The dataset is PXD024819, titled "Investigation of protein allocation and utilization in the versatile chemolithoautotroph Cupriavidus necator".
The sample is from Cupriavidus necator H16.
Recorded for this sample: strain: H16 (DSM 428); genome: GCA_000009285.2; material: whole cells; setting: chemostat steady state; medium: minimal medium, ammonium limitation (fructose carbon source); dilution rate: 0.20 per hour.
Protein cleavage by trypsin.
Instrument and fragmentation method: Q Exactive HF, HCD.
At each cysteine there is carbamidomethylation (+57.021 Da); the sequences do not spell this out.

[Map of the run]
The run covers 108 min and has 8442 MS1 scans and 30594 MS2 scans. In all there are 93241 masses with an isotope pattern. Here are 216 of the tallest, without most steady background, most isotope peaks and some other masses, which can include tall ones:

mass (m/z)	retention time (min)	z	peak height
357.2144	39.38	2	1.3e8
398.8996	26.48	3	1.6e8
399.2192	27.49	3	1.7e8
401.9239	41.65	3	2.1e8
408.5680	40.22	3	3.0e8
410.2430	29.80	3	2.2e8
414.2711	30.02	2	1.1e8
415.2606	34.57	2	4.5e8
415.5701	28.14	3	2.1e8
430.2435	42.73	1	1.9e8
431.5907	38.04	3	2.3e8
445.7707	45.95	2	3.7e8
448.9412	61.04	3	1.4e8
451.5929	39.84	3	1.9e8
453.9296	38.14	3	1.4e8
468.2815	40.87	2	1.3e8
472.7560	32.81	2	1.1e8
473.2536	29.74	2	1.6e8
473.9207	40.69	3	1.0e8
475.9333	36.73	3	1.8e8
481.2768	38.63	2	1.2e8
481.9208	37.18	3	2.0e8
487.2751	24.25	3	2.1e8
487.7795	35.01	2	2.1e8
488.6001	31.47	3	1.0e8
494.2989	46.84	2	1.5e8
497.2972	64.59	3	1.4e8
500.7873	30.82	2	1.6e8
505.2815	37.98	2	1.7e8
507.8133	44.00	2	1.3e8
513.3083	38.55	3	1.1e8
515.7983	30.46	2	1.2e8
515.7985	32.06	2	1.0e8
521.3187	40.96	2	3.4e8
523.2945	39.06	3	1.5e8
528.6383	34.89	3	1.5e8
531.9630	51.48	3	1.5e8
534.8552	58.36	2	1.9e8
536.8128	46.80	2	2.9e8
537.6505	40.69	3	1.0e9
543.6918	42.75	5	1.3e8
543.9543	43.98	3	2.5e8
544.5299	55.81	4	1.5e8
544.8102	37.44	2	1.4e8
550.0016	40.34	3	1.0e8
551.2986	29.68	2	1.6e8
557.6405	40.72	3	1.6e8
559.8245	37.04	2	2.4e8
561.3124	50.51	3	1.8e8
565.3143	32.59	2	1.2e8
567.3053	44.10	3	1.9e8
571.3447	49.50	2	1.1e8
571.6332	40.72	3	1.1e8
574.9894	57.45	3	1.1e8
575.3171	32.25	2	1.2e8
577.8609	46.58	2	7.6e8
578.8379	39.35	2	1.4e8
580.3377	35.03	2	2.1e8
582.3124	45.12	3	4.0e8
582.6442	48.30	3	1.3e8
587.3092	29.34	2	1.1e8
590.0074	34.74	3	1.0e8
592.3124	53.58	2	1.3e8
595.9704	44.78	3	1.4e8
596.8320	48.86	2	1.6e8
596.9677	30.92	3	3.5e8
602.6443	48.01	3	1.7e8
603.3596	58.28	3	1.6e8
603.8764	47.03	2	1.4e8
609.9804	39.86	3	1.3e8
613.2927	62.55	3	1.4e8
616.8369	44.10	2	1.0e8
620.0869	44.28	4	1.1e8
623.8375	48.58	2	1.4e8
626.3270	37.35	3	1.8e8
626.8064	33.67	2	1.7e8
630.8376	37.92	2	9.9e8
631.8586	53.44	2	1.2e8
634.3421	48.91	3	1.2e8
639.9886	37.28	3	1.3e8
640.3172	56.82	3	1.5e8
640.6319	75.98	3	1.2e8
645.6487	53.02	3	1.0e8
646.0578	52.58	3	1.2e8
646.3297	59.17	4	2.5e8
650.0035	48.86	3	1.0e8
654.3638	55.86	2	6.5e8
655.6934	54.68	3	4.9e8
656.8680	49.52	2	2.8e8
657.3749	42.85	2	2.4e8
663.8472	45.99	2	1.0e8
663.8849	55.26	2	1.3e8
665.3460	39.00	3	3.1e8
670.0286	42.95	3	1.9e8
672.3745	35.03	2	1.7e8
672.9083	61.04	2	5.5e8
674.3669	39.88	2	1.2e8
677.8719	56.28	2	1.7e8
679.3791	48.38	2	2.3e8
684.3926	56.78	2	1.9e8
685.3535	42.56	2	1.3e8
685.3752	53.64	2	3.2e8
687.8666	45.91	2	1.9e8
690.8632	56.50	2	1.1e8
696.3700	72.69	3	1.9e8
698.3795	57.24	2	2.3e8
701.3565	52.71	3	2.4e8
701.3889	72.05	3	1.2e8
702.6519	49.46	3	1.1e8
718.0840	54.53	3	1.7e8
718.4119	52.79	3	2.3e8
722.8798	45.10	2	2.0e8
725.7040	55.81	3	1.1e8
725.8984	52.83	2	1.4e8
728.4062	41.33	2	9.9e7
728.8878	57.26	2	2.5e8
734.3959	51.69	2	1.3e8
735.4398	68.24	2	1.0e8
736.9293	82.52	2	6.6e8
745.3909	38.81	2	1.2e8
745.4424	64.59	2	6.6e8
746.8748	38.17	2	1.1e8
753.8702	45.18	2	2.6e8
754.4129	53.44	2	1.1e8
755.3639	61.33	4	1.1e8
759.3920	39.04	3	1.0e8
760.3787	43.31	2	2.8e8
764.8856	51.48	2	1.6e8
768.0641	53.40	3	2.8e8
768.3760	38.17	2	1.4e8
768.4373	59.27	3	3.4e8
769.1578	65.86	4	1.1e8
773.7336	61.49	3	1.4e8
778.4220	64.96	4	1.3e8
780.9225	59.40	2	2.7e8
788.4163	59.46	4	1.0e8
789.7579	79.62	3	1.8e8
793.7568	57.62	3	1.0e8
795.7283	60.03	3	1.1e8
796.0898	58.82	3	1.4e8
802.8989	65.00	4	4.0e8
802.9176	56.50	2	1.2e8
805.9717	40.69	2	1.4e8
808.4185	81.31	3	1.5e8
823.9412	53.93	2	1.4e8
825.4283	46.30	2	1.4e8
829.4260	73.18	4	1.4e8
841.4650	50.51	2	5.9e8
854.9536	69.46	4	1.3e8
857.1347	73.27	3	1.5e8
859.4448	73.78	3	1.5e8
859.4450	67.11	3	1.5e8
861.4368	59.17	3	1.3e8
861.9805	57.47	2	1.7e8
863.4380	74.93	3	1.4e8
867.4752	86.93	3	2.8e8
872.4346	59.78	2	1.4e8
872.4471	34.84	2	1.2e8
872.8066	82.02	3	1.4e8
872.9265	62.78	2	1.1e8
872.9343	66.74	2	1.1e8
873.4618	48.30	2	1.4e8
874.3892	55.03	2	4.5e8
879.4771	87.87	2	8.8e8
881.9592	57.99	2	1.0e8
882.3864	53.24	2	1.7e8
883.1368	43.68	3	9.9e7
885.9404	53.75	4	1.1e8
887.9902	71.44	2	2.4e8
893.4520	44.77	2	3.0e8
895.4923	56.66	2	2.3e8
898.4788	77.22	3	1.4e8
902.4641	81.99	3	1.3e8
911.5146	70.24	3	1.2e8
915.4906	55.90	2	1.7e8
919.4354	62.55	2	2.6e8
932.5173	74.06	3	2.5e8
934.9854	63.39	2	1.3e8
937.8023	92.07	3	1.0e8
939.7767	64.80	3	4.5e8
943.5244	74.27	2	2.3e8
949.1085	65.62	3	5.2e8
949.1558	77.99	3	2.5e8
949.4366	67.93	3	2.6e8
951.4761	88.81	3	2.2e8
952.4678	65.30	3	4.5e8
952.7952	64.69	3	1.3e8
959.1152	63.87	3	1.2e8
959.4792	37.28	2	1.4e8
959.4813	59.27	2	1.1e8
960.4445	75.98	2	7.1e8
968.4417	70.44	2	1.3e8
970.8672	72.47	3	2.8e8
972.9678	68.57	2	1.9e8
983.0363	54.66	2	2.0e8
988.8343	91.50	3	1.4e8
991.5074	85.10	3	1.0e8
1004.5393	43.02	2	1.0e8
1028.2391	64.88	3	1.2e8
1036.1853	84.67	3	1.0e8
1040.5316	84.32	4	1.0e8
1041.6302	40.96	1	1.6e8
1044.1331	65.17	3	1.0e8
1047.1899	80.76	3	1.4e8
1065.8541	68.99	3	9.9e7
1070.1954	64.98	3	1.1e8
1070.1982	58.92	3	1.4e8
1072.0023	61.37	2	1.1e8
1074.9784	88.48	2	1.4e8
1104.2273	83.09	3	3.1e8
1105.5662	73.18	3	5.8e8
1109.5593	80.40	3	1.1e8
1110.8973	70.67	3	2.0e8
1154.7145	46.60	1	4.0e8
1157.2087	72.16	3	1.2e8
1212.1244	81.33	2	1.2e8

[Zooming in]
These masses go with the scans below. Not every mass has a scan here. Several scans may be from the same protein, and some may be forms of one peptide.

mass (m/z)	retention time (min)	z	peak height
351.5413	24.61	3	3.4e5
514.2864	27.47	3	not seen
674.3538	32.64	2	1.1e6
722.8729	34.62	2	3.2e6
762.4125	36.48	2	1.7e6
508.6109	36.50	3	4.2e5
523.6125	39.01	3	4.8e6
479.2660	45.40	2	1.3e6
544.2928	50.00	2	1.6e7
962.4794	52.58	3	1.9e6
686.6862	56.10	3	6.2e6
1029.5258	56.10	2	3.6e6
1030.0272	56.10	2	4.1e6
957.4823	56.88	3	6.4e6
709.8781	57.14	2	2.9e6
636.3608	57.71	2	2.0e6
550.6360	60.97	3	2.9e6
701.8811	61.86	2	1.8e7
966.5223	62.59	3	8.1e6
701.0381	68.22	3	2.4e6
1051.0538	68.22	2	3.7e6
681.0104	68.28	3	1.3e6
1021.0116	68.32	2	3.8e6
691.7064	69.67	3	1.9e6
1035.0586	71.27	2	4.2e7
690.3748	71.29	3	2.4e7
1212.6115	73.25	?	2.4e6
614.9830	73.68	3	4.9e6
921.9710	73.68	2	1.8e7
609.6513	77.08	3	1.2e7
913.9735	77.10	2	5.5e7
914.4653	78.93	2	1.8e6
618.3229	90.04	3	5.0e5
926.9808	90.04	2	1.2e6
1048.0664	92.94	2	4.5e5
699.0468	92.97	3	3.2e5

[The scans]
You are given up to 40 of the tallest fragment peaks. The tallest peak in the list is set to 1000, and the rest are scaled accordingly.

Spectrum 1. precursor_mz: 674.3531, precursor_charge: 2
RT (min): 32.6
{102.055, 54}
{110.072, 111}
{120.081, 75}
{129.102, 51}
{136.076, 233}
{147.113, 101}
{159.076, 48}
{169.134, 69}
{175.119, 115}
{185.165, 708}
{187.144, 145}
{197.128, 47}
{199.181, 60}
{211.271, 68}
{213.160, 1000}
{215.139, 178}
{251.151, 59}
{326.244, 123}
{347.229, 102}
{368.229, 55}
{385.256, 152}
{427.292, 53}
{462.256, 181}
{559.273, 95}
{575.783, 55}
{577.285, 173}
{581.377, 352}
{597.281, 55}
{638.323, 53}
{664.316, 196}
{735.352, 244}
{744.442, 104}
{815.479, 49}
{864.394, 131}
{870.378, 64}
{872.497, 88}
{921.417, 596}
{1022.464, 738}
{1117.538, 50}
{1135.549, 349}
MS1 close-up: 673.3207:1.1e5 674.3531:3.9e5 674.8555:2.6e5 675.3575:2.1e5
Fragment matches: 102.06: Imm-E, 129.10: y1-18, 147.11: y1, 159.08: internal TG, 185.17: a2, 187.14: internal LT-28, 197.13: internal LT-18, 213.16: b2, 215.14: internal LT, 326.24: b3, 347.23: y3, 427.29: b4, 462.26: y4, 559.27: y5-18, 577.29: y5, 664.32: y6, 735.35: y7, 864.39: y8, 921.42: y9, 1022.46: y10, 1117.54: y11-18, 1135.55: y11
Top candidate: VLLTGEASN[+0.9840]DTVK
Estimated probability: 0.99
Close rivals: nothing close
From: BON domain-containing protein (H16_A3577, Q0K5T6)

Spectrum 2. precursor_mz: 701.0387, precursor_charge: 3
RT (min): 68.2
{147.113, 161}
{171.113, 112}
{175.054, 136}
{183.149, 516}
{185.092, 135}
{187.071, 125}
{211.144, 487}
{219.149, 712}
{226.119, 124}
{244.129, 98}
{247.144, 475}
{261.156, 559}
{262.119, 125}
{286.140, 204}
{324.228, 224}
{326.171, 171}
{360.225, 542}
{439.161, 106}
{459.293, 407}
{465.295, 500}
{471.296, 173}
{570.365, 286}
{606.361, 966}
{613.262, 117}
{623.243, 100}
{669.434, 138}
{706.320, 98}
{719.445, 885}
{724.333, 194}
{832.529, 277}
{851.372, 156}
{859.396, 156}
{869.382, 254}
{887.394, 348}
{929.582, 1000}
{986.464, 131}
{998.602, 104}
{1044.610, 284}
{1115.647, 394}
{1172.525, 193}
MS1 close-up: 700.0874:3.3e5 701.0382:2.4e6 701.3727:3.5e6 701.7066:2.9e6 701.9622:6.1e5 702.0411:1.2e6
Fragment matches: 147.11: y1, 171.11: internal VA, 183.15: internal PL-28, 187.07: internal AD, 211.14: internal PL, 219.15: a2, 244.13: y2-17, 247.14: b2, 261.16: y2, 286.14: internal VAD, 324.23: internal PLI, 326.17: internal DPL, 360.23: y3, 439.16: internal W[+31.9898]GY, 459.29: y4, 465.30: y8^2+, 471.30: internal PLIF, 570.37: internal PLIFV, 606.36: y5, 669.43: internal PLIFVV, 706.32: b6-18, 719.45: y6, 724.33: b6, 832.53: y7, 859.40: a7, 869.38: b7-18, 887.39: b7, 929.58: y8, 986.46: b8, 1044.61: y9, 1115.65: y10, 1172.53: b10
Top candidate: FVTTW[+31.9898]GYVADPLIFVVNK
Estimated probability: 0.85
Close rivals: another sequence or form, probability 0.15
From: DctP family TRAP transporter solute-binding subunit (H16_A1328, Q0KC03)

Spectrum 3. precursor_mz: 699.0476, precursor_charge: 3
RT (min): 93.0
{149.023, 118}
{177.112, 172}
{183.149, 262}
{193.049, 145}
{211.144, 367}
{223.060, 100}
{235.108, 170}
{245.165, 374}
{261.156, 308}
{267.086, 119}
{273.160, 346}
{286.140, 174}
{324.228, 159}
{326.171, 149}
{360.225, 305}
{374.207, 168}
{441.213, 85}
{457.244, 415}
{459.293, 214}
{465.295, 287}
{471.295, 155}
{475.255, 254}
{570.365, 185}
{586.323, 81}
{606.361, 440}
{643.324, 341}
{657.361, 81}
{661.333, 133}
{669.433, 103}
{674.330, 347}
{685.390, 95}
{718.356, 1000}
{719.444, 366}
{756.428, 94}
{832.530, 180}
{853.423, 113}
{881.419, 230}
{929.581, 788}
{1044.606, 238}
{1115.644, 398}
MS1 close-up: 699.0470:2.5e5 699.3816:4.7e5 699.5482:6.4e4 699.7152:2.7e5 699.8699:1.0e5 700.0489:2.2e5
Relative to scan 2, the neutral mass is about 5.97 Da lighter. Shared peaks include that scan's y4, y5, y6, y7, y8, y8^2+, y9 and y10. Shifted by that mass: scan 2's b6 to 718.36, b7 to 881.42.
Fragment matches: 183.15: internal PL-28, 211.14: internal PL, 245.17: a2, 261.16: y2, 273.16: b2, 286.14: internal VAD, 324.23: internal PLI, 326.17: internal DPL, 360.23: y3, 374.21: b3, 457.24: b4-18, 459.29: y4, 465.30: y8^2+, 471.30: internal PLIF, 475.26: b4, 570.37: internal PLIFV, 606.36: y5, 643.32: b5-18, 661.33: b5, 669.43: internal PLIFVV, 718.36: b6, 719.44: y6, 832.53: y7, 853.42: a7, 881.42: b7, 929.58: y8, 1044.61: y9, 1115.64: y10
Top candidate: [+26.0157]-FVTTWGYVADPLIFVVNK
Estimated probability: 0.90
Close rivals: nothing close
From: DctP family TRAP transporter solute-binding subunit (H16_A1328, Q0KC03)

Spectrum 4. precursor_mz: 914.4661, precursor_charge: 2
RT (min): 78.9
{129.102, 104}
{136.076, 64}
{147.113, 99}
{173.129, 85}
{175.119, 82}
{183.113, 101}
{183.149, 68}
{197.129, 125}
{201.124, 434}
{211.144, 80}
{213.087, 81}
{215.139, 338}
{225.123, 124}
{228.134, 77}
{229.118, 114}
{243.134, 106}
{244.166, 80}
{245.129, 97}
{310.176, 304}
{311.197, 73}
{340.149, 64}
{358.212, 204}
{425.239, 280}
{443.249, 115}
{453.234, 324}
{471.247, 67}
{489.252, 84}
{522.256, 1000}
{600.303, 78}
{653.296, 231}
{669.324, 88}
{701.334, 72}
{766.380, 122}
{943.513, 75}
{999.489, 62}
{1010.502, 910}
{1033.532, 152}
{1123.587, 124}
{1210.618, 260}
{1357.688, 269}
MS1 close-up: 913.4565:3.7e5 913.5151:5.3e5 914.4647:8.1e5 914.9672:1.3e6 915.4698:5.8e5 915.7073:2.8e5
Fragment matches: 129.10: y1-18, 136.08: Imm-Y, 147.11: y1, 173.13: internal SL-28, 183.11: internal SL-18, 183.15: internal LP-28, 201.12: internal SL, 211.14: internal LP, 213.09: internal PD, 215.14: a2, 225.12: b2-18, 229.12: internal LN[+0.9840], 243.13: b2, 245.13: internal PF, 310.18: y2, 340.15: b3-18, 358.21: internal LPF, 443.25: a4, 453.23: b4-18, 471.25: b4, 489.25: internal PFLM, 522.26: y4, 600.30: b5-18, 653.30: y5, 701.33: internal PFLMPD, 766.38: y6, 1010.50: y8, 1123.59: y9, 1210.62: y10, 1357.69: y11
Top candidate: ELN[+0.9840]LFSLPFLMPDYK
Estimated probability: 0.99
Close rivals: nothing close
From: DctP family TRAP transporter solute-binding subunit (H16_A1328, Q0KC03)

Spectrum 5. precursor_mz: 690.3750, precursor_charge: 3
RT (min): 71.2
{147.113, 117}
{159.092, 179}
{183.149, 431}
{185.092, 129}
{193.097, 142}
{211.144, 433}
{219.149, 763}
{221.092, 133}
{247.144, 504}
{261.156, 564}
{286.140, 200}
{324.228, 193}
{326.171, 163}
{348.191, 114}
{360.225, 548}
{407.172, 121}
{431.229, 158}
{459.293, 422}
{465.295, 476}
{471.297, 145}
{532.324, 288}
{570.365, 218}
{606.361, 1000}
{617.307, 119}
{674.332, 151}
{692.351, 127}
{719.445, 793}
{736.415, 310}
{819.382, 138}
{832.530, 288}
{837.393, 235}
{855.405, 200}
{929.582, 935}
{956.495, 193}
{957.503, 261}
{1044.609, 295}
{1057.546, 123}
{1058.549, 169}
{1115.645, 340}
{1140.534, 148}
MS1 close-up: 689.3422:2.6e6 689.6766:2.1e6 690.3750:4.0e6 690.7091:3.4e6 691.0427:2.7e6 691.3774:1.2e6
Relative to scan 3, the neutral mass is about 26.02 Da lighter. Shared peaks include that scan's y4, y5, y6, y7, y8, y8^2+, y9 and y10. Moved by the same mass: that scan's b2 to 247.14, b3 to 348.19, b7 to 855.41.
Fragment matches: 147.11: y1, 159.09: Imm-W, 183.15: internal PL-28, 193.10: internal GY-28, 211.14: internal PL, 219.15: a2, 221.09: internal GY, 247.14: b2, 261.16: y2, 286.14: internal VAD, 324.23: internal PLI, 326.17: internal DPL, 348.19: b3, 360.23: y3, 407.17: internal WGY, 431.23: b4-18, 459.29: y4, 465.30: y8^2+, 471.30: internal PLIF, 570.37: internal PLIFV, 606.36: y5, 617.31: b5-18, 674.33: b6-18, 719.45: y6, 832.53: y7, 837.39: b7-18, 855.41: b7, 929.58: y8, 1044.61: y9, 1115.65: y10, 1140.53: b10
Top candidate: FVTTWGYVADPLIFVVNK
Estimated probability: 0.99
Close rivals: nothing close
From: DctP family TRAP transporter solute-binding subunit (H16_A1328, Q0KC03)

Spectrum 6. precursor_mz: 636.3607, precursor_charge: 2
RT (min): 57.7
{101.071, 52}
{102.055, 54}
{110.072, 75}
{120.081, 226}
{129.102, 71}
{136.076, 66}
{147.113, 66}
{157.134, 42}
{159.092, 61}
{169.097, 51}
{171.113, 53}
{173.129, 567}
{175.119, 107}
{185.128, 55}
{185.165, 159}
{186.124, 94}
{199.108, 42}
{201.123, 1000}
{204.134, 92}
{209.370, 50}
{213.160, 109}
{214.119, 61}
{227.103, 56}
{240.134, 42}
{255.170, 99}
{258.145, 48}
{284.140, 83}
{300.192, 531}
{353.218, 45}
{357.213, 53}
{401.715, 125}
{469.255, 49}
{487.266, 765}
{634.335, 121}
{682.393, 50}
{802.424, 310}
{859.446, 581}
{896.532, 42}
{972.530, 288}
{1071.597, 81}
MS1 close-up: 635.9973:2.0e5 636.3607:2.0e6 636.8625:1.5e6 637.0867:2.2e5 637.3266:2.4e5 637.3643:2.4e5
Fragment matches: 120.08: Imm-F, 129.10: y1-18, 147.11: y1, 159.09: Imm-W, 169.10: internal PA, 171.11: internal LG, 173.13: a2, 185.17: internal LV-28, 186.12: y2-18, 201.12: b2, 204.13: y2, 213.16: internal LV, 284.14: internal PW, 300.19: b3, 401.72: y7^2+, 469.26: y4-18, 487.27: y4, 634.34: y5, 802.42: y7, 859.45: y8, 972.53: y9, 1071.60: y10
Top candidate: SLVLGPAFPWGK
Estimated probability: 0.99
Close rivals: nothing close
From: DctP family TRAP transporter solute-binding subunit (H16_A1328, Q0KC03)

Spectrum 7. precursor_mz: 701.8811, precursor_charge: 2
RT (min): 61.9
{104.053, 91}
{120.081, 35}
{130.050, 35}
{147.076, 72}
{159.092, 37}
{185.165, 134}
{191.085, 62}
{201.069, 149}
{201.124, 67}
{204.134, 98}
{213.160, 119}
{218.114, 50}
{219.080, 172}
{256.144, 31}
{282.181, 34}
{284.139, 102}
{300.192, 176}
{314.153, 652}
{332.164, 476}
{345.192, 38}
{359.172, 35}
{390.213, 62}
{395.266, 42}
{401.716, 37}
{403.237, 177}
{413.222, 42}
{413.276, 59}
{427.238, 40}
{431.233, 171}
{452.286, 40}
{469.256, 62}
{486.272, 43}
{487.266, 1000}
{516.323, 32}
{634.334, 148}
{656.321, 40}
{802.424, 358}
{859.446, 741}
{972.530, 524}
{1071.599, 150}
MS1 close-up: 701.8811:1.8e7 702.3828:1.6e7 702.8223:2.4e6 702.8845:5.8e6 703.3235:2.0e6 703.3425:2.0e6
Relative to scan 6, the neutral mass is about 131.04 Da heavier. The peaks in common include that scan's y2, y4, y5, y7, y7^2+, y8, y9 and y10. Moved by the same mass: that scan's b2 to 332.16 (b3 here), b3 to 431.23 (b4 here).
Fragment matches: 104.05: Imm-M, 120.08: Imm-F, 159.09: Imm-W, 185.17: internal LV-28, 191.09: a2, 201.07: b2-18, 201.12: internal SL, 204.13: y2, 213.16: internal LV, 219.08: b2, 256.14: internal PW-28, 282.18: internal SLV-18, 284.14: internal PW, 300.19: internal SLV, 314.15: b3-18, 332.16: b3, 390.21: y3, 401.72: y7^2+, 403.24: a4, 413.22: b4-18, 413.28: internal SLVL, 431.23: b4, 469.26: y4-18, 487.27: y4, 634.33: y5, 656.32: internal PAFPWG, 802.42: y7, 859.45: y8, 972.53: y9, 1071.60: y10
Top candidate: MSLVLGPAFPWGK
Estimated probability: 0.99
Close rivals: nothing close
From: DctP family TRAP transporter solute-binding subunit (H16_A1328, Q0KC03)

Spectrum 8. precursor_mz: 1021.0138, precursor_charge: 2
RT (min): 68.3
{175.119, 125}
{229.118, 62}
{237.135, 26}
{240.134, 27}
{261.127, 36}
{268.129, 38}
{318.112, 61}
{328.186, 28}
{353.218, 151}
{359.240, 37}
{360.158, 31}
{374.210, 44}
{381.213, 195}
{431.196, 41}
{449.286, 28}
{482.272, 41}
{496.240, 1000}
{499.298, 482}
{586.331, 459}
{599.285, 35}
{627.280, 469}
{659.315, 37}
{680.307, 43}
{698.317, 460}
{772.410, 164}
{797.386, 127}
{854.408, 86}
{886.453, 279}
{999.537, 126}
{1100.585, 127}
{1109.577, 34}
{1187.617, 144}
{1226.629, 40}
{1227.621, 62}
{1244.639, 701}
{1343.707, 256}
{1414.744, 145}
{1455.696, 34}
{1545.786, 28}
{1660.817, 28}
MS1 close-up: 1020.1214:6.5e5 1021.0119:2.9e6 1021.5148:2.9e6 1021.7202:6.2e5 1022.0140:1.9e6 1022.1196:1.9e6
Fragment matches: 175.12: y1, 229.12: internal ID, 240.13: a3, 268.13: b3, 318.11: internal DMA, 328.19: internal VID, 353.22: a4, 360.16: internal IDM, 381.21: b4, 431.20: internal IDMA, 482.27: y4-17, 496.24: b5, 499.30: y4, 586.33: y5, 599.29: a6, 627.28: b6, 680.31: b7-18, 698.32: b7, 772.41: y6, 797.39: b8, 854.41: b9, 886.45: y7, 999.54: y8, 1100.59: y9, 1187.62: y10, 1226.63: y11-18, 1227.62: y11-17, 1244.64: y11, 1343.71: y12, 1414.74: y13, 1455.70: b14, 1545.79: y14, 1660.82: y15
Top candidate: [-17.0265]-QGVIDMAVGSTINWSPQVR
Estimated probability: 0.99
Close rivals: nothing close
From: DctP family TRAP transporter solute-binding subunit (H16_A1328, Q0KC03)

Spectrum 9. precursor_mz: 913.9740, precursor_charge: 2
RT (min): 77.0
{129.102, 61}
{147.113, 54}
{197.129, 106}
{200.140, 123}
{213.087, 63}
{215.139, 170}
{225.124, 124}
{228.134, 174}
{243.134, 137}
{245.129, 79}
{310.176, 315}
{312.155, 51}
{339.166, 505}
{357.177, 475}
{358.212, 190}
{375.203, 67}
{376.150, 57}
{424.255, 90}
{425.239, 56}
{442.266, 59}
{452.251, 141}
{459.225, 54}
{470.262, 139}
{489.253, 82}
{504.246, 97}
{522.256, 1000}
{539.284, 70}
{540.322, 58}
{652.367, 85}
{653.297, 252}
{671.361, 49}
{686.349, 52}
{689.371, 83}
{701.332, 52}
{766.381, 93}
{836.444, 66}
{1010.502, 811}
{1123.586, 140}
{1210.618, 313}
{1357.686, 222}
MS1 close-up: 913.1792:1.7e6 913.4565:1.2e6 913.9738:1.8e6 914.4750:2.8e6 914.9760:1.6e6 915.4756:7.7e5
Against scan 4, the neutral mass is about 0.98 Da lighter. The peaks in common include scan 4's y2, y4, y5, y6, y8, y9, y10 and y11. Moved by the same mass: scan 4's b4 to 470.26.
Fragment matches: 129.10: y1-18, 147.11: y1, 200.14: internal LN-28, 213.09: internal PD, 215.14: a2, 225.12: b2-18, 228.13: internal LN, 243.13: b2, 245.13: internal PF, 310.18: y2, 339.17: b3-18, 357.18: b3, 358.21: internal LPF, 375.20: internal NLF, 376.15: internal PDY, 442.27: a4, 452.25: b4-18, 470.26: b4, 489.25: internal PFLM, 504.25: y4-18, 522.26: y4, 653.30: y5, 686.35: b6-18, 701.33: internal PFLMPD, 766.38: y6, 1010.50: y8, 1123.59: y9, 1210.62: y10, 1357.69: y11
Top candidate: ELNLFSLPFLMPDYK
Estimated probability: 0.99
Close rivals: nothing close
From: DctP family TRAP transporter solute-binding subunit (H16_A1328, Q0KC03)

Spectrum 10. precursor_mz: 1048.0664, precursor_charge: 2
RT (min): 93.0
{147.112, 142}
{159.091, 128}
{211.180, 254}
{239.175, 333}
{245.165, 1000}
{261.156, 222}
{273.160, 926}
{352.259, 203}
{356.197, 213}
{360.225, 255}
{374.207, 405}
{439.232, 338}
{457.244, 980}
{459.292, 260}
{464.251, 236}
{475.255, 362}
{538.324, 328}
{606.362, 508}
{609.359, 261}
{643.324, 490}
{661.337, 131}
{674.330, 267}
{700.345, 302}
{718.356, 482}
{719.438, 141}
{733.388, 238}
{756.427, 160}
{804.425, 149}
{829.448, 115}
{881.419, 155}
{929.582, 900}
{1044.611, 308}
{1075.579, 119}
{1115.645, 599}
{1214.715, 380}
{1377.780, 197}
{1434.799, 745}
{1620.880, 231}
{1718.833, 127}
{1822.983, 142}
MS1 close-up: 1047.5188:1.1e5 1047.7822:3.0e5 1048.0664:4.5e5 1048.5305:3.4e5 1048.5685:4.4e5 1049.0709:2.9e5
Same neutral mass as scan 3, at another charge and at about the same time. The peaks in common include scan 3's y2, y3, y4, y5, y6, y8, y9 and y10.
Fragment matches: 147.11: y1, 159.09: Imm-W, 245.17: a2, 261.16: y2, 273.16: b2, 356.20: b3-18, 360.23: y3, 374.21: b3, 457.24: b4-18, 459.29: y4, 475.26: b4, 606.36: y5, 643.32: b5-18, 661.34: b5, 700.35: b6-18, 718.36: b6, 719.44: y6, 881.42: b7, 929.58: y8, 1044.61: y9, 1115.65: y10, 1214.72: y11, 1377.78: y12, 1434.80: y13, 1620.88: y14, 1822.98: y16
Top candidate: [+26.0157]-FVTTWGYVADPLIFVVNK
Estimated probability: 0.90
Close rivals: nothing close
From: DctP family TRAP transporter solute-binding subunit (H16_A1328, Q0KC03)

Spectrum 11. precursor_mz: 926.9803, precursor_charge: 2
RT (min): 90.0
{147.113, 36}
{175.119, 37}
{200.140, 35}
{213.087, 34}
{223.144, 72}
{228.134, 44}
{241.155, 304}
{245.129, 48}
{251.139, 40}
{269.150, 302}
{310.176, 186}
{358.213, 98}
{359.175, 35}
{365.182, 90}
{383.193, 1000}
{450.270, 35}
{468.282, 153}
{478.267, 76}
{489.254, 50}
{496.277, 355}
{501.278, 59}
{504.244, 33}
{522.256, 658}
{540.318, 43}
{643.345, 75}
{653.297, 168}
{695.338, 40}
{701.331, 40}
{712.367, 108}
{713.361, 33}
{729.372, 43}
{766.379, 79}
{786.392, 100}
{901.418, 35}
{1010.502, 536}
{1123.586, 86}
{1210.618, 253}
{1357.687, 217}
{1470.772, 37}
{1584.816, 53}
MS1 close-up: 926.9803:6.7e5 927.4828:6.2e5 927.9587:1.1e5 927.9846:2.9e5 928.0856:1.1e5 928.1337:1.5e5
Compared with scan 9, this peptide measures about 26.01 Da heavier. Shared peaks include that scan's y2, y4, y5, y6, y8, y9, y10 and y11. Moved by the same mass: that scan's b2 to 269.15, b3 to 383.19, b4 to 496.28.
Fragment matches: 147.11: y1, 200.14: internal LN-28, 213.09: internal PD, 228.13: internal LN, 241.16: a2, 245.13: internal PF, 251.14: b2-18, 269.15: b2, 310.18: y2, 358.21: internal LPF, 365.18: b3-18, 383.19: b3, 468.28: a4, 478.27: b4-18, 489.25: internal PFLM, 496.28: b4, 504.24: y4-18, 522.26: y4, 643.35: b5, 653.30: y5, 701.33: internal PFLMPD, 712.37: b6-18, 766.38: y6, 1010.50: y8, 1123.59: y9, 1210.62: y10, 1357.69: y11, 1470.77: y12, 1584.82: y13
Top candidate: [+26.0157]-ELNLFSLPFLMPDYK
Estimated probability: 0.90
Close rivals: nothing close
From: DctP family TRAP transporter solute-binding subunit (H16_A1328, Q0KC03)

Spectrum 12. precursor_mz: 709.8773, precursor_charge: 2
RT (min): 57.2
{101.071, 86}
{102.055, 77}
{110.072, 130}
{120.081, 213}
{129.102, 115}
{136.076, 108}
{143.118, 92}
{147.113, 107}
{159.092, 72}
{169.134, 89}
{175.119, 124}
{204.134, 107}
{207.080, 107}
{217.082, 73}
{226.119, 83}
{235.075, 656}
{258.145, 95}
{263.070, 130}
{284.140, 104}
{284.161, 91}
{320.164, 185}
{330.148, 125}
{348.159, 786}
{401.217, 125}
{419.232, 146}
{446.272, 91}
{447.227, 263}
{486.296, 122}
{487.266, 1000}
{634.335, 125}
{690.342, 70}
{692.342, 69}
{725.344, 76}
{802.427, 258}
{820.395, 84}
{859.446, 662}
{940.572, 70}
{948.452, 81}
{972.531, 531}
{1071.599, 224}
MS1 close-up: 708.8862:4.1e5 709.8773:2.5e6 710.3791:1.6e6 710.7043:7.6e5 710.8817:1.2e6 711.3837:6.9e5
Against scan 7, this peptide measures about 15.99 Da heavier. Shared peaks include scan 7's y2, y4, y5, y7, y8, y9 and y10. Shifted by that mass: scan 7's b2 to 235.08, b3 to 348.16, b4 to 447.23.
Fragment matches: 120.08: Imm-F, 129.10: y1-18, 147.11: y1, 159.09: Imm-W, 204.13: y2, 207.08: a2, 226.12: internal GPA, 235.08: b2, 284.14: internal PW, 284.16: b3-64, 320.16: a3, 330.15: b3-18, 348.16: b3, 419.23: a4, 447.23: b4, 487.27: y4, 634.34: y5, 802.43: y7, 859.45: y8, 972.53: y9, 1071.60: y10
Top candidate: M[+15.9949]SLVLGPAFPWGK
Estimated probability: 0.99
Close rivals: nothing close
From: DctP family TRAP transporter solute-binding subunit (H16_A1328, Q0KC03)

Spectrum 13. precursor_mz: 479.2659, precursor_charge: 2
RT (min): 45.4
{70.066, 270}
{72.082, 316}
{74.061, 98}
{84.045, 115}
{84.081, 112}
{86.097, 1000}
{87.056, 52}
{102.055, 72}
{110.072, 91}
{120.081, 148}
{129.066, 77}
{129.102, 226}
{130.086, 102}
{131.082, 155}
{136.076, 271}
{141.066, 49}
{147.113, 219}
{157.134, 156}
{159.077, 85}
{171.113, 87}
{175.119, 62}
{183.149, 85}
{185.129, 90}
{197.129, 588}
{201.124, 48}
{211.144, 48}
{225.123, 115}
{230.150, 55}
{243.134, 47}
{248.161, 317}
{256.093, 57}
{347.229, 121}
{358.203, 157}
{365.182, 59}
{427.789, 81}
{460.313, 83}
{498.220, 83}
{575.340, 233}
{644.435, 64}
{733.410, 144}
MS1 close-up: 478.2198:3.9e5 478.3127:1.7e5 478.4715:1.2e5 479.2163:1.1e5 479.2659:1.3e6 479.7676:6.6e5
Fragment matches: 72.08: Imm-V, 74.06: Imm-T, 84.05: a1, 84.08: Imm-K-17, 86.10: Imm-L/I, 129.10: y1-18, 130.09: y1-17, 131.08: internal GT-28, 141.07: internal GT-18, 147.11: y1, 159.08: internal GT, 171.11: internal IG, 197.13: a2, 201.12: internal VT, 225.12: b2, 230.15: y2-18, 248.16: y2, 347.23: y3, 358.20: y7-18^2+, 365.18: b4-18, 460.31: y4, 498.22: b5, 575.34: y5, 733.41: y7
Top candidate: [-17.0265]-QIGTDLVTK
Estimated probability: 0.99
Close rivals: nothing close
From: DctP family TRAP transporter solute-binding subunit (H16_A1328, Q0KC03)

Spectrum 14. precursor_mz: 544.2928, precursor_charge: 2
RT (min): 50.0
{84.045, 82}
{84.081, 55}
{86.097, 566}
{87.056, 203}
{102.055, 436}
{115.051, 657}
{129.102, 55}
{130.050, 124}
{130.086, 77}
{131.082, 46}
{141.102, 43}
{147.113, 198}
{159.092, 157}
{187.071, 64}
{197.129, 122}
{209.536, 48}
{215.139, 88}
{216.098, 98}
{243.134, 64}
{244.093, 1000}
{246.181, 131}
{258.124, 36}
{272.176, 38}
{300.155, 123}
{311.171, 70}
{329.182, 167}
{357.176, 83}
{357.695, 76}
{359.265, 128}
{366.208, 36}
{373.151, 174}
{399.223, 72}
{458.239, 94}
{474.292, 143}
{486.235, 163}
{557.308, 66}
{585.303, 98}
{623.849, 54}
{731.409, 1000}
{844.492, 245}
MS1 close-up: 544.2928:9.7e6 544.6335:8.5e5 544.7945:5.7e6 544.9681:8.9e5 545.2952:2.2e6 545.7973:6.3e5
Fragment matches: 84.05: Imm-E-18, 84.08: Imm-K-17, 86.10: Imm-L/I, 87.06: a2, 102.06: Imm-E, 115.05: b2, 129.10: y1-18, 130.09: y1-17, 147.11: y1, 159.09: Imm-W, 187.07: internal GE, 215.14: internal EI-28, 216.10: a3, 243.13: internal EI, 244.09: b3, 246.18: y2, 258.12: internal WA, 300.16: internal GEI, 329.18: a4, 357.18: b4, 357.70: y6-17^2+, 359.27: y3, 366.21: y6^2+, 373.15: internal WAD, 399.22: internal ADLV, 474.29: y4, 486.24: internal GEIW, 731.41: y6, 844.49: y7
Top candidate: GGEIWADLVK
Estimated probability: 0.99
Close rivals: nothing close
From: DctP family TRAP transporter solute-binding subunit (H16_A1328, Q0KC03)

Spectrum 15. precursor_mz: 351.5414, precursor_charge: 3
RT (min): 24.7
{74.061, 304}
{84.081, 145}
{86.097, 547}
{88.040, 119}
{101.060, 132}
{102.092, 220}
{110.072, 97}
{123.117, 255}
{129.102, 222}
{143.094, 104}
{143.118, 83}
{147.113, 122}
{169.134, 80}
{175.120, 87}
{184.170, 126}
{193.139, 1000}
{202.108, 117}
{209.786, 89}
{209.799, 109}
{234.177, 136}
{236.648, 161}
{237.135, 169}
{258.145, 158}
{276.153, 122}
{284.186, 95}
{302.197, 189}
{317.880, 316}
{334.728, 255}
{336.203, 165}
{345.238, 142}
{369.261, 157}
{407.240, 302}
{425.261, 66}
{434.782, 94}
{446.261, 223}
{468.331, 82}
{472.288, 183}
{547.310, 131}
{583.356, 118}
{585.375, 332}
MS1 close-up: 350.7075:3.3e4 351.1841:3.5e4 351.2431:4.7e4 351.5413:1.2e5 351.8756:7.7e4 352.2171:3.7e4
Fragment matches: 74.06: y1^2+, 84.08: Imm-K-17, 86.10: Imm-L/I, 110.07: Imm-H, 129.10: y1-18, 147.11: y1, 237.14: b2, 258.15: y2-18, 276.15: y2, 336.20: b3, 407.24: b4, 446.26: y4, 547.31: y5
Top candidate: VHVAVTGIEK
Estimated probability: 0.99
Close rivals: nothing close
From: Iron-sulfur cluster-binding protein (H16_A1391, Q0KBU4)

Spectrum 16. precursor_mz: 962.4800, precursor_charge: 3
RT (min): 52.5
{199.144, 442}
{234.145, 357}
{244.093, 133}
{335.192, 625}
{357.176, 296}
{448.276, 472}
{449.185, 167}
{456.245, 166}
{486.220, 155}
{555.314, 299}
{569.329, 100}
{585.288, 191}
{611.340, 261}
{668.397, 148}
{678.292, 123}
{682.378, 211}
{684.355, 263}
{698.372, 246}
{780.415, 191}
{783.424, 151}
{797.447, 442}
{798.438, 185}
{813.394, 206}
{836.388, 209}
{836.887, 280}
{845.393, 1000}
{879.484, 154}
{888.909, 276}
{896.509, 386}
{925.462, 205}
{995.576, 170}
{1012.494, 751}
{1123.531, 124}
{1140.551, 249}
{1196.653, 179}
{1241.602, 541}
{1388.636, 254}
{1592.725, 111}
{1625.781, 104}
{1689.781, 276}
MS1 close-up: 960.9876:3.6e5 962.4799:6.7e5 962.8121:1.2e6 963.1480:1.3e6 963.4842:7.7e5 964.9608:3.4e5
Fragment matches: 199.14: b2, 234.15: y2, 244.09: internal NE, 335.19: y3, 357.18: internal INE, 448.28: y4, 449.19: internal PGFM[+15.9949], 456.25: internal VINE, 486.22: internal NELE, 555.31: b5, 611.34: y5, 668.40: b6, 678.29: internal PGFM[+15.9949]TQ, 682.38: y6, 780.42: b7-17, 797.45: b7, 813.39: y15-64^2+, 836.39: y15-18^2+, 836.89: y15-17^2+, 845.39: y15^2+, 879.48: b8-17, 888.91: y16^2+, 896.51: b8, 925.46: y8, 995.58: b9, 1012.49: y9, 1123.53: y10-17, 1140.55: y10, 1196.65: b11, 1241.60: y11, 1388.64: y12, 1592.73: y14, 1625.78: y15-64, 1689.78: y15
Top candidate: VVINELEVVNSPGFM[+15.9949]TQSQDAYLTSK
Estimated probability: 0.99
Close rivals: nothing close
From: BON domain-containing protein (H16_A3577, Q0K5T6)

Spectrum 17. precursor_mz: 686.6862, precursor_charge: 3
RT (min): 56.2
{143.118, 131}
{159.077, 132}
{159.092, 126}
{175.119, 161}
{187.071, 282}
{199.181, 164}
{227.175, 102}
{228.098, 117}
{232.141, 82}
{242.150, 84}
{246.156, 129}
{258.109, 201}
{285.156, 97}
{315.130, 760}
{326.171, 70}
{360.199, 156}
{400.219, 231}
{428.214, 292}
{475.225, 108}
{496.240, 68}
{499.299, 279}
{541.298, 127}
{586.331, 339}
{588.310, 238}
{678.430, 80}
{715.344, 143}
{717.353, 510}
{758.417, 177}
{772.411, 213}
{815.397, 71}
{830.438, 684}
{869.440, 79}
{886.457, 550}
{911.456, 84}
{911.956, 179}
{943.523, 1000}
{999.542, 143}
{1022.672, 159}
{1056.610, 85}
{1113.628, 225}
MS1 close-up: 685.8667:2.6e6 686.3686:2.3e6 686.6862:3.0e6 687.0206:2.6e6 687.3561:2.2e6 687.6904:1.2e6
Compared with scan 8, the neutral mass is about 17.02 Da heavier. The peaks in common include that scan's y1, y4, y5, y6, y7 and y8. Shifted by that mass: scan 8's b3 to 285.16, b7 to 715.34.
Fragment matches: 159.09: Imm-W, 175.12: y1, 285.16: b3, 496.24: b5-17, 499.30: y4, 586.33: y5, 715.34: b7, 772.41: y6, 886.46: y7, 999.54: y8
Top candidate: QGVIDMAVGSTINWSPQVR
Estimated probability: 0.90
Close rivals: nothing close
From: DctP family TRAP transporter solute-binding subunit (H16_A1328, Q0KC03)

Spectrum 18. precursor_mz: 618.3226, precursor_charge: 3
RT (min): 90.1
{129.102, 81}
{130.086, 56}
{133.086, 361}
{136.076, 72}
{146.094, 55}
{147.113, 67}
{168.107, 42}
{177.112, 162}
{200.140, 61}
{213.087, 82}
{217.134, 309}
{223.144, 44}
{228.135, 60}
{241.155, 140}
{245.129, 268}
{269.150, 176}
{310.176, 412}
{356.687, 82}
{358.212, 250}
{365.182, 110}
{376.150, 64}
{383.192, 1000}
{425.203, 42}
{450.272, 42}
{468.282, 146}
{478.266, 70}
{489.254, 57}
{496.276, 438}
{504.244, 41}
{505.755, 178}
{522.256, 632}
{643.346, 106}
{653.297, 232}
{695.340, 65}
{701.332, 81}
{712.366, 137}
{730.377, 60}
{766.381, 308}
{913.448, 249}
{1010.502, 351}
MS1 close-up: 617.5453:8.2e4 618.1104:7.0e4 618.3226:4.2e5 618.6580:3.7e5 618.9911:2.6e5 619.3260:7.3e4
Same neutral mass as scan 11, in a different charge state and at about the same time. Recurring here: that scan's b4, b5, y1, y2, y4, y5, y6 and y8.
Fragment matches: 129.10: y1-18, 130.09: y1-17, 136.08: Imm-Y, 147.11: y1, 200.14: internal LN-28, 213.09: internal PD, 217.13: internal PF-28, 228.14: internal LN, 241.16: a2, 245.13: internal PF, 269.15: b2, 310.18: y2, 358.21: internal LPF, 365.18: b3-18, 376.15: internal PDY, 383.19: b3, 425.20: y3, 468.28: a4, 478.27: b4-18, 489.25: internal PFLM, 496.28: b4, 504.24: y4-18, 505.76: y8^2+, 522.26: y4, 643.35: b5, 653.30: y5, 701.33: internal PFLMPD, 712.37: b6-18, 730.38: b6, 766.38: y6, 913.45: y7, 1010.50: y8
Top candidate: [+26.0157]-ELNLFSLPFLMPDYK
Estimated probability: 0.90
Close rivals: nothing close
From: DctP family TRAP transporter solute-binding subunit (H16_A1328, Q0KC03)

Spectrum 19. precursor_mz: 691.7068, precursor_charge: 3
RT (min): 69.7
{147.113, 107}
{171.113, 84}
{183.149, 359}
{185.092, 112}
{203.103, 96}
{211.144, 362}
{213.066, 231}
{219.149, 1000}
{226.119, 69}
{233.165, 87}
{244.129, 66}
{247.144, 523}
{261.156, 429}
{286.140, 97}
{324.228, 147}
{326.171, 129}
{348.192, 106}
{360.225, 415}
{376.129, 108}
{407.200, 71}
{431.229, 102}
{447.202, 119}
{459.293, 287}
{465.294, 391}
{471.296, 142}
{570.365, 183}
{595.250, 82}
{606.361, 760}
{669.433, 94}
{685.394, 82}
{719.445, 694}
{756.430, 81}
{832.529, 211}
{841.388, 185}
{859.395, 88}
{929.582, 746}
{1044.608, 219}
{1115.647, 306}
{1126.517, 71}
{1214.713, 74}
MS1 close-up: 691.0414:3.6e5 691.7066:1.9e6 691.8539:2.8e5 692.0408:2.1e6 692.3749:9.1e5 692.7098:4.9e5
Against scan 5, the neutral mass is about 4.00 Da heavier. The peaks in common include that scan's y4, y5, y6, y7, y8, y8^2+, y9 and y10. Shifted by that mass: scan 5's b7 to 859.40.
Fragment matches: 147.11: y1, 171.11: internal VA, 183.15: internal PL-28, 185.09: internal TT-18, 203.10: internal TT, 211.14: internal PL, 219.15: a2, 244.13: y2-17, 247.14: b2, 261.16: y2, 286.14: internal VAD, 324.23: internal PLI, 326.17: internal DPL, 348.19: b3, 360.23: y3, 431.23: b4-18, 459.29: y4, 465.29: y8^2+, 471.30: internal PLIF, 570.37: internal PLIFV, 606.36: y5, 669.43: internal PLIFVV, 719.45: y6, 832.53: y7, 841.39: b7-18, 859.40: b7, 929.58: y8, 1044.61: y9, 1115.65: y10, 1126.52: b10-18, 1214.71: y11
Top candidate: FVTTW[+3.9949]GYVADPLIFVVNK
Estimated probability: 0.85
Close rivals: another sequence or form, probability 0.15
From: DctP family TRAP transporter solute-binding subunit (H16_A1328, Q0KC03)

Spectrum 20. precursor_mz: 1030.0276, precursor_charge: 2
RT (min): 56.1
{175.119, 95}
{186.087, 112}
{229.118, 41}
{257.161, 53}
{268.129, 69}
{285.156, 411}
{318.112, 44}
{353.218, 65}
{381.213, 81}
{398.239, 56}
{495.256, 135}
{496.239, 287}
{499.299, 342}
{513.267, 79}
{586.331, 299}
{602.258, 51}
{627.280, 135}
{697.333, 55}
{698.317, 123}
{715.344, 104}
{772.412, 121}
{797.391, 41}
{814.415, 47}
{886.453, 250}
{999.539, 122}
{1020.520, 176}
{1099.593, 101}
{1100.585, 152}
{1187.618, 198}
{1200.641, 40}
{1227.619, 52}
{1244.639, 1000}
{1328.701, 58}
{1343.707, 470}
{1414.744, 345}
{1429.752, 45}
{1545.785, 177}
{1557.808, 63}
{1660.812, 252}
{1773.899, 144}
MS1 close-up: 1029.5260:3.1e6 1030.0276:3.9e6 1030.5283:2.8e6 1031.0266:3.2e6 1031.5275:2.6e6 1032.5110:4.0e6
Fragment matches: 175.12: y1, 186.09: b2, 229.12: internal ID, 257.16: a3, 268.13: b3-17, 285.16: b3, 318.11: internal DMA, 381.21: b4-17, 398.24: b4, 495.26: b5-18, 496.24: b5-17, 499.30: y4, 513.27: b5, 586.33: y5, 627.28: b6-17, 697.33: b7-18, 698.32: b7-17, 715.34: b7, 772.41: y6, 797.39: b8-17, 814.42: b8, 886.45: y7, 999.54: y8, 1020.52: precursor-18^2+, 1100.59: y9, 1187.62: y10, 1227.62: y11-17, 1244.64: y11, 1343.71: y12, 1414.74: y13, 1545.79: y14, 1660.81: y15, 1773.90: y16
Top candidate: QGVIDMAVGSTINWSPQVR as its M+1 isotope
Estimated probability: 0.99
Close rivals: nothing close
From: DctP family TRAP transporter solute-binding subunit (H16_A1328, Q0KC03)

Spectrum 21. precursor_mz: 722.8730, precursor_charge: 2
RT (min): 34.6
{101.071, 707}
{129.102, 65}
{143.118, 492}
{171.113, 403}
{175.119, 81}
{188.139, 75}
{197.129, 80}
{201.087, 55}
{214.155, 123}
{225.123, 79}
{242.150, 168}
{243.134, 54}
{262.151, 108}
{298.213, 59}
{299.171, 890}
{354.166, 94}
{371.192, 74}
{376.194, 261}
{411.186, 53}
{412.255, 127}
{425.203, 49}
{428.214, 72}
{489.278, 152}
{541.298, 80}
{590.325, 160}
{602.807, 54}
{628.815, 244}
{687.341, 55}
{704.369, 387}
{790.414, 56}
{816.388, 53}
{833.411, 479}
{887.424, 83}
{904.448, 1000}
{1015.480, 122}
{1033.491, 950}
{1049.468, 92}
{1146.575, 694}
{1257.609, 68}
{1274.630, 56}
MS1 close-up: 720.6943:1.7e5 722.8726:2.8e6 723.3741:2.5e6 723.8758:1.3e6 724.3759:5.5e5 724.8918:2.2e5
Fragment matches: 101.07: Imm-Q, 143.12: a2, 171.11: b2, 175.12: y1, 201.09: internal EA, 214.16: internal LQ-28, 225.12: internal LE-18, 242.15: internal LQ, 243.13: internal LE, 262.15: y2, 299.17: b3, 371.19: internal QLE, 376.19: y3, 412.26: b4, 489.28: y4, 541.30: b5, 590.33: y5, 628.82: y11-18^2+, 687.34: y6-17, 704.37: y6, 816.39: y7-17, 833.41: y7, 887.42: y8-17, 904.45: y8, 1015.48: y9-18, 1033.49: y9, 1146.58: y10, 1257.61: y11-17, 1274.63: y11
Top candidate: GLQLEAENTINSR
Estimated probability: 0.99
Close rivals: nothing close
From: BON domain-containing protein (H16_A3577, Q0K5T6)

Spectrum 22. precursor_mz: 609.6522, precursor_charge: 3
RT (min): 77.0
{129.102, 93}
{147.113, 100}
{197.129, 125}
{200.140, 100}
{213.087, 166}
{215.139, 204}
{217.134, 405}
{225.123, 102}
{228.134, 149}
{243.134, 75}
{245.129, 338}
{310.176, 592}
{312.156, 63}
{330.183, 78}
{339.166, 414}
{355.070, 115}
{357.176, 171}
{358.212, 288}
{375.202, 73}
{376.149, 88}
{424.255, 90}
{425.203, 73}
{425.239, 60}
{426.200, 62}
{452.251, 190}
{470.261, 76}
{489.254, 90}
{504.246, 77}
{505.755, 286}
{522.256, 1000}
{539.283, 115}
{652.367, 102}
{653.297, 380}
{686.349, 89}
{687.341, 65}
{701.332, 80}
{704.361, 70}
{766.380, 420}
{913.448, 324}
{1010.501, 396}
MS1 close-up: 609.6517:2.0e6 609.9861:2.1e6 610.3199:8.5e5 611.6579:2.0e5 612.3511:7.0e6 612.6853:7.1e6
The same neutral mass as scan 9, in a different charge state and at about the same time. Recurring here: scan 9's b3, b4, y1, y2, y4, y5, y6 and y8.
Fragment matches: 129.10: y1-18, 147.11: y1, 200.14: internal LN-28, 213.09: internal PD, 215.14: a2, 217.13: internal PF-28, 225.12: b2-18, 228.13: internal LN, 243.13: b2, 245.13: internal PF, 310.18: y2, 339.17: b3-18, 357.18: b3, 358.21: internal LPF, 375.20: internal NLF, 376.15: internal PDY, 425.20: y3, 452.25: b4-18, 470.26: b4, 489.25: internal PFLM, 504.25: y4-18, 505.76: y8^2+, 522.26: y4, 653.30: y5, 686.35: b6-18, 687.34: b6-17, 701.33: internal PFLMPD, 704.36: b6, 766.38: y6, 913.45: y7, 1010.50: y8
Top candidate: ELNLFSLPFLMPDYK
Estimated probability: 0.99
Close rivals: nothing close
From: DctP family TRAP transporter solute-binding subunit (H16_A1328, Q0KC03)

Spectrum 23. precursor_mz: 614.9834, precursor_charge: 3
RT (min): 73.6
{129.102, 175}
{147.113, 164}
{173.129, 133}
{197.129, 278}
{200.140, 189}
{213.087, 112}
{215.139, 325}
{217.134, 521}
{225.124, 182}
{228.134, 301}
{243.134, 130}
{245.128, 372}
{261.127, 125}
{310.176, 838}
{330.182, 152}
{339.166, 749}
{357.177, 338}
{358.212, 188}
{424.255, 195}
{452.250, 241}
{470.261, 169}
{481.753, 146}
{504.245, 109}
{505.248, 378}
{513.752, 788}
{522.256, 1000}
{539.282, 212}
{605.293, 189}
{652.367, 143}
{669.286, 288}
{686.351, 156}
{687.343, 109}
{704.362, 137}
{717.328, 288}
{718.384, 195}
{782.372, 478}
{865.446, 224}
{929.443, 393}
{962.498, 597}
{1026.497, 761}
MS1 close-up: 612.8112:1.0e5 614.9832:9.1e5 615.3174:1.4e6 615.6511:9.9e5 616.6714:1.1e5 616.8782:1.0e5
Against scan 22, this peptide measures about 15.99 Da heavier. The peaks in common include that scan's b2, b3, b4, b6, y1, y2 and y4. Shifted by that mass, divided by the ion's charge: that scan's y5 to 669.29, y6 to 782.37, y7 to 929.44, y8 to 1026.50, y8^2+ to 513.75.
Fragment matches: 129.10: y1-18, 147.11: y1, 200.14: internal LN-28, 213.09: internal PD, 215.14: a2, 217.13: internal PF-28, 225.12: b2-18, 228.13: internal LN, 243.13: b2, 245.13: internal PF, 261.13: internal LM[+15.9949], 310.18: y2, 339.17: b3-18, 357.18: b3, 358.21: internal LPF, 452.25: b4-18, 470.26: b4, 481.75: y8-64^2+, 504.25: y4-18, 505.25: internal PFLM[+15.9949], 513.75: y8^2+, 522.26: y4, 605.29: y10-17^2+, 669.29: y5, 686.35: b6-18, 687.34: y11^2+, 704.36: b6, 717.33: internal PFLM[+15.9949]PD, 782.37: y6, 865.45: y7-64, 929.44: y7, 962.50: y8-64, 1026.50: y8
Top candidate: ELNLFSLPFLM[+15.9949]PDYK
Estimated probability: 0.99
Close rivals: nothing close
From: DctP family TRAP transporter solute-binding subunit (H16_A1328, Q0KC03)

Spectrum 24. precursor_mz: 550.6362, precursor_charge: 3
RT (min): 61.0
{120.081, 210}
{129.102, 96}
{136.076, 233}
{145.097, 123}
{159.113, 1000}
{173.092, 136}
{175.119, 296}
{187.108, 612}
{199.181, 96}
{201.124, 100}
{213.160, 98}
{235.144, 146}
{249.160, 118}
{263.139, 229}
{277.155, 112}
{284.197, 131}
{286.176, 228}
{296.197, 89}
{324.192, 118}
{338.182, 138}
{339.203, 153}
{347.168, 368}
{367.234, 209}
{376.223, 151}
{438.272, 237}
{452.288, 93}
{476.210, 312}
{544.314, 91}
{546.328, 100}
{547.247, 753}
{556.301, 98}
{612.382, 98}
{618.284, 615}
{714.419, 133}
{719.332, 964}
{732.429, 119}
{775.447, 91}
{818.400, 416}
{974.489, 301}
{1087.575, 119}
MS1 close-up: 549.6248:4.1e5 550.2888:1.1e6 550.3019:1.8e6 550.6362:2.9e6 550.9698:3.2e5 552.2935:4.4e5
Fragment matches: 136.08: Imm-Y, 145.10: internal TA-28, 159.11: a2, 173.09: internal TA, 175.12: y1, 187.11: b2, 201.12: internal VT, 235.14: internal VY-28, 249.16: internal YL-28, 263.14: internal VY, 277.16: internal YL, 284.20: internal LLG, 286.18: b3, 347.17: y3, 376.22: internal VYL, 476.21: y4, 544.31: b5-18, 547.25: y5, 618.28: y6, 714.42: b7-18, 719.33: y7, 732.43: b7, 818.40: y8, 974.49: y10, 1087.58: y11
Top candidate: SVVYLLGVVTAAEGDR as its M+1 isotope
Estimated probability: 0.99
Close rivals: nothing close
From: BON domain-containing protein (H16_A3577, Q0K5T6)

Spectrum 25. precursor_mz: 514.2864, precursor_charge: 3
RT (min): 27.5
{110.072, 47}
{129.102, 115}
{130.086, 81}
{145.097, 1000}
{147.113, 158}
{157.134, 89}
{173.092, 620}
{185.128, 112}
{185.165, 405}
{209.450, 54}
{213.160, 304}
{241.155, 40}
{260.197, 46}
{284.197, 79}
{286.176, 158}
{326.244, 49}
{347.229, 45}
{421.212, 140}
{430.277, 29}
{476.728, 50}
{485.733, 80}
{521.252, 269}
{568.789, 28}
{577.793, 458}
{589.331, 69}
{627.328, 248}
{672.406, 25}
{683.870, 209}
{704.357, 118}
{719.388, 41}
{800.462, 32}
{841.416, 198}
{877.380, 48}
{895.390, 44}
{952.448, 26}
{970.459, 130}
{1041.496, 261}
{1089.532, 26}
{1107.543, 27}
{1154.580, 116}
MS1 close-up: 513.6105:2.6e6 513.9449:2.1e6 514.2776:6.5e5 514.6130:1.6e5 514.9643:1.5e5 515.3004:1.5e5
Fragment matches: 430.28: y4, 672.41: y6, 683.87: b14^2+, 800.46: y7
Top candidate: QAAVDAGKQEIALAR
Estimated probability: 0.90
Close rivals: nothing close
From: DctP family TRAP transporter solute-binding subunit (H16_A1328, Q0KC03)
Likely interfering peptide: TALVIAEHDNQSIK, charge 3, m/z 513.61; its peaks: 147.11: y1, 173.09: b2, 260.20: y2, 286.18: b3, 347.23: y3, 589.33: y5, 704.36: y6, 841.42: y7, 970.46: y8, 1041.50: y9, 1154.58: y10

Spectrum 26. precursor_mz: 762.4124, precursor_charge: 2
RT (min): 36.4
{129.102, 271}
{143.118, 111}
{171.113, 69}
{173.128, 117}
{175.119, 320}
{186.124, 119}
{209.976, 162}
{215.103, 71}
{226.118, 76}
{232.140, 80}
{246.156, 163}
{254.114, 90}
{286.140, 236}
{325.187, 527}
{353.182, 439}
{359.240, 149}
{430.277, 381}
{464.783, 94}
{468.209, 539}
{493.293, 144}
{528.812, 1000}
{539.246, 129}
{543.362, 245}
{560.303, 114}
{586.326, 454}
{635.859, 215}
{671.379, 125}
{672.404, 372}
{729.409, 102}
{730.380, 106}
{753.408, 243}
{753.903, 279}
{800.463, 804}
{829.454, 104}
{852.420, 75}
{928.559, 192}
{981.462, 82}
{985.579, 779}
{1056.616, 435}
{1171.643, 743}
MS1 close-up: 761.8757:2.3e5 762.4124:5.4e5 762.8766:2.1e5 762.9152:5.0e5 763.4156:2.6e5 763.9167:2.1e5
Against scan 25, the neutral mass is about 17.03 Da lighter. The peaks in common include scan 25's y4, y6 and y7.
Fragment matches: 143.12: internal AV-28, 171.11: internal AV, 175.12: y1, 186.12: internal GK, 215.10: internal VD, 226.12: a3, 246.16: y2, 254.11: b3, 286.14: internal AVD, 325.19: a4, 353.18: b4, 359.24: y3, 430.28: y4, 464.78: y8^2+, 468.21: b5, 493.29: y9^2+, 528.81: y10^2+, 539.25: b6, 543.36: y5, 586.33: y11^2+, 635.86: y12^2+, 671.38: y13^2+, 672.40: y6, 753.41: precursor-18^2+, 753.90: precursor-17^2+, 800.46: y7, 852.42: b9, 928.56: y8, 981.46: b10, 985.58: y9, 1056.62: y10, 1171.64: y11
Top candidate: [-17.0265]-QAAVDAGKQEIALAR
Estimated probability: 0.99
Close rivals: nothing close
From: DctP family TRAP transporter solute-binding subunit (H16_A1328, Q0KC03)

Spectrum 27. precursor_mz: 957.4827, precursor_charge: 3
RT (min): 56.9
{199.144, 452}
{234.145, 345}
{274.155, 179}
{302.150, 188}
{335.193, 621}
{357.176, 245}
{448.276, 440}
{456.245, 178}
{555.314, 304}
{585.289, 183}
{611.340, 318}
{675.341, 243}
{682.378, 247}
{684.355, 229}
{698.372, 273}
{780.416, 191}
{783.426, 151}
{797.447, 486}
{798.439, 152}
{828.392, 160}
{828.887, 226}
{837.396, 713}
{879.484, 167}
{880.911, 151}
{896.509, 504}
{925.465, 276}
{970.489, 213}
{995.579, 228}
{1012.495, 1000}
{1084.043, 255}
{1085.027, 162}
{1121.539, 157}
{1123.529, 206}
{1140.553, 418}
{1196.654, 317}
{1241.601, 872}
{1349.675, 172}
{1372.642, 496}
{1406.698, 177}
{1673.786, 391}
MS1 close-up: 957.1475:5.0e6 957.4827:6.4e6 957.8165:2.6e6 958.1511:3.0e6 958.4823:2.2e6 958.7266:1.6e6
Fragment matches: 199.14: b2, 234.15: y2, 302.15: internal PGF, 335.19: y3, 357.18: internal INE, 448.28: y4, 456.25: internal VINE, 555.31: b5, 611.34: y5, 682.38: y6, 780.42: b7-17, 797.45: b7, 828.39: y15-18^2+, 828.89: y15-17^2+, 837.40: y15^2+, 879.48: b8-17, 880.91: y16^2+, 896.51: b8, 925.47: y8, 995.58: b9, 1012.50: y9, 1123.53: y10-17, 1140.55: y10, 1196.65: b11, 1241.60: y11, 1372.64: y12, 1673.79: y15
Top candidate: VVINELEVVNSPGFMTQSQDAYLTSK as its M+1 isotope
Estimated probability: 0.98
Close rivals: nothing close
From: BON domain-containing protein (H16_A3577, Q0K5T6)

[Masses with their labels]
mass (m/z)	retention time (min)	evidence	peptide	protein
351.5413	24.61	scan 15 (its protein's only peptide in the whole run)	VHVAVTGIEK	Iron-sulfur cluster-binding protein (Q0KBU4) (rests on one peptide)
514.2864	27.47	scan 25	QAAVDAGKQEIALAR	DctP family TRAP transporter solute-binding subunit (Q0KC03)
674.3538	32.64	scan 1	VLLTGEASN[+0.9840]DTVK	BON domain-containing protein (Q0K5T6)
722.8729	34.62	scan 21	GLQLEAENTINSR	BON domain-containing protein (Q0K5T6)
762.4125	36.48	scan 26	[-17.0265]-QAAVDAGKQEIALAR	DctP family TRAP transporter solute-binding subunit (Q0KC03)
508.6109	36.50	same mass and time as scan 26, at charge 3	[-17.0265]-QAAVDAGKQEIALAR	DctP family TRAP transporter solute-binding subunit (Q0KC03)
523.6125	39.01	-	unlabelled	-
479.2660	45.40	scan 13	[-17.0265]-QIGTDLVTK	DctP family TRAP transporter solute-binding subunit (Q0KC03)
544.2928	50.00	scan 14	GGEIWADLVK	DctP family TRAP transporter solute-binding subunit (Q0KC03)
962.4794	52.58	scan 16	VVINELEVVNSPGFM[+15.9949]TQSQDAYLTSK	BON domain-containing protein (Q0K5T6)
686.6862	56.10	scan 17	QGVIDMAVGSTINWSPQVR	DctP family TRAP transporter solute-binding subunit (Q0KC03)
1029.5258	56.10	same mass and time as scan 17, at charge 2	QGVIDMAVGSTINWSPQVR	DctP family TRAP transporter solute-binding subunit (Q0KC03)
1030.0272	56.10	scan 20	QGVIDMAVGSTINWSPQVR as its M+1 isotope	DctP family TRAP transporter solute-binding subunit (Q0KC03)
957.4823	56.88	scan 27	VVINELEVVNSPGFMTQSQDAYLTSK as its M+1 isotope	BON domain-containing protein (Q0K5T6)
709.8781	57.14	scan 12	M[+15.9949]SLVLGPAFPWGK	DctP family TRAP transporter solute-binding subunit (Q0KC03)
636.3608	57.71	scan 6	SLVLGPAFPWGK	DctP family TRAP transporter solute-binding subunit (Q0KC03)
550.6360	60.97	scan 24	SVVYLLGVVTAAEGDR as its M+1 isotope	BON domain-containing protein (Q0K5T6)
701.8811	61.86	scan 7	MSLVLGPAFPWGK	DctP family TRAP transporter solute-binding subunit (Q0KC03)
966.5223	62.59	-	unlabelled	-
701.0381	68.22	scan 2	FVTTW[+31.9898]GYVADPLIFVVNK	DctP family TRAP transporter solute-binding subunit (Q0KC03)
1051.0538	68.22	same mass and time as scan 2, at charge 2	FVTTW[+31.9898]GYVADPLIFVVNK	DctP family TRAP transporter solute-binding subunit (Q0KC03)
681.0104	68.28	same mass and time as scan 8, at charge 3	[-17.0265]-QGVIDMAVGSTINWSPQVR	DctP family TRAP transporter solute-binding subunit (Q0KC03)
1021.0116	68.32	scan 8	[-17.0265]-QGVIDMAVGSTINWSPQVR	DctP family TRAP transporter solute-binding subunit (Q0KC03)
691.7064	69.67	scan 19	FVTTW[+3.9949]GYVADPLIFVVNK	DctP family TRAP transporter solute-binding subunit (Q0KC03)
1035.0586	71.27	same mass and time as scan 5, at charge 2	FVTTWGYVADPLIFVVNK	DctP family TRAP transporter solute-binding subunit (Q0KC03)
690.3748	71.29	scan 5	FVTTWGYVADPLIFVVNK	DctP family TRAP transporter solute-binding subunit (Q0KC03)
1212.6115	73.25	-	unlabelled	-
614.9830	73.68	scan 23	ELNLFSLPFLM[+15.9949]PDYK	DctP family TRAP transporter solute-binding subunit (Q0KC03)
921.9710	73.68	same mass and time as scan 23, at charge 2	ELNLFSLPFLM[+15.9949]PDYK	DctP family TRAP transporter solute-binding subunit (Q0KC03)
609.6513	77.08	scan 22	ELNLFSLPFLMPDYK	DctP family TRAP transporter solute-binding subunit (Q0KC03)
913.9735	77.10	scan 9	ELNLFSLPFLMPDYK	DctP family TRAP transporter solute-binding subunit (Q0KC03)
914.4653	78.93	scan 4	ELN[+0.9840]LFSLPFLMPDYK	DctP family TRAP transporter solute-binding subunit (Q0KC03)
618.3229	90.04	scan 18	[+26.0157]-ELNLFSLPFLMPDYK	DctP family TRAP transporter solute-binding subunit (Q0KC03)
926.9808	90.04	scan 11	[+26.0157]-ELNLFSLPFLMPDYK	DctP family TRAP transporter solute-binding subunit (Q0KC03)
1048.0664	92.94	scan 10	[+26.0157]-FVTTWGYVADPLIFVVNK	DctP family TRAP transporter solute-binding subunit (Q0KC03)
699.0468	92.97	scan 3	[+26.0157]-FVTTWGYVADPLIFVVNK	DctP family TRAP transporter solute-binding subunit (Q0KC03)

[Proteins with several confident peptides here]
- Scans 1, 16, 21, 24 and 27: 4 peptides of BON domain-containing protein (H16_A3577, Q0K5T6). These scans cover residues 74-86, 102-114, 129-154 and 177-192 of its 286 residues.
- Scans 2, 3, 4, 5, 6, 7, 8, 9, 10, 11, 12, 13, 14, 17, 18, 19, 20, 22, 23, 25 and 26: 8 peptides of DctP family TRAP transporter solute-binding subunit (H16_A1328, Q0KC03). These scans cover residues 35-57, 88-121, 233-250, 266-280 and 326-334 of its 342 residues.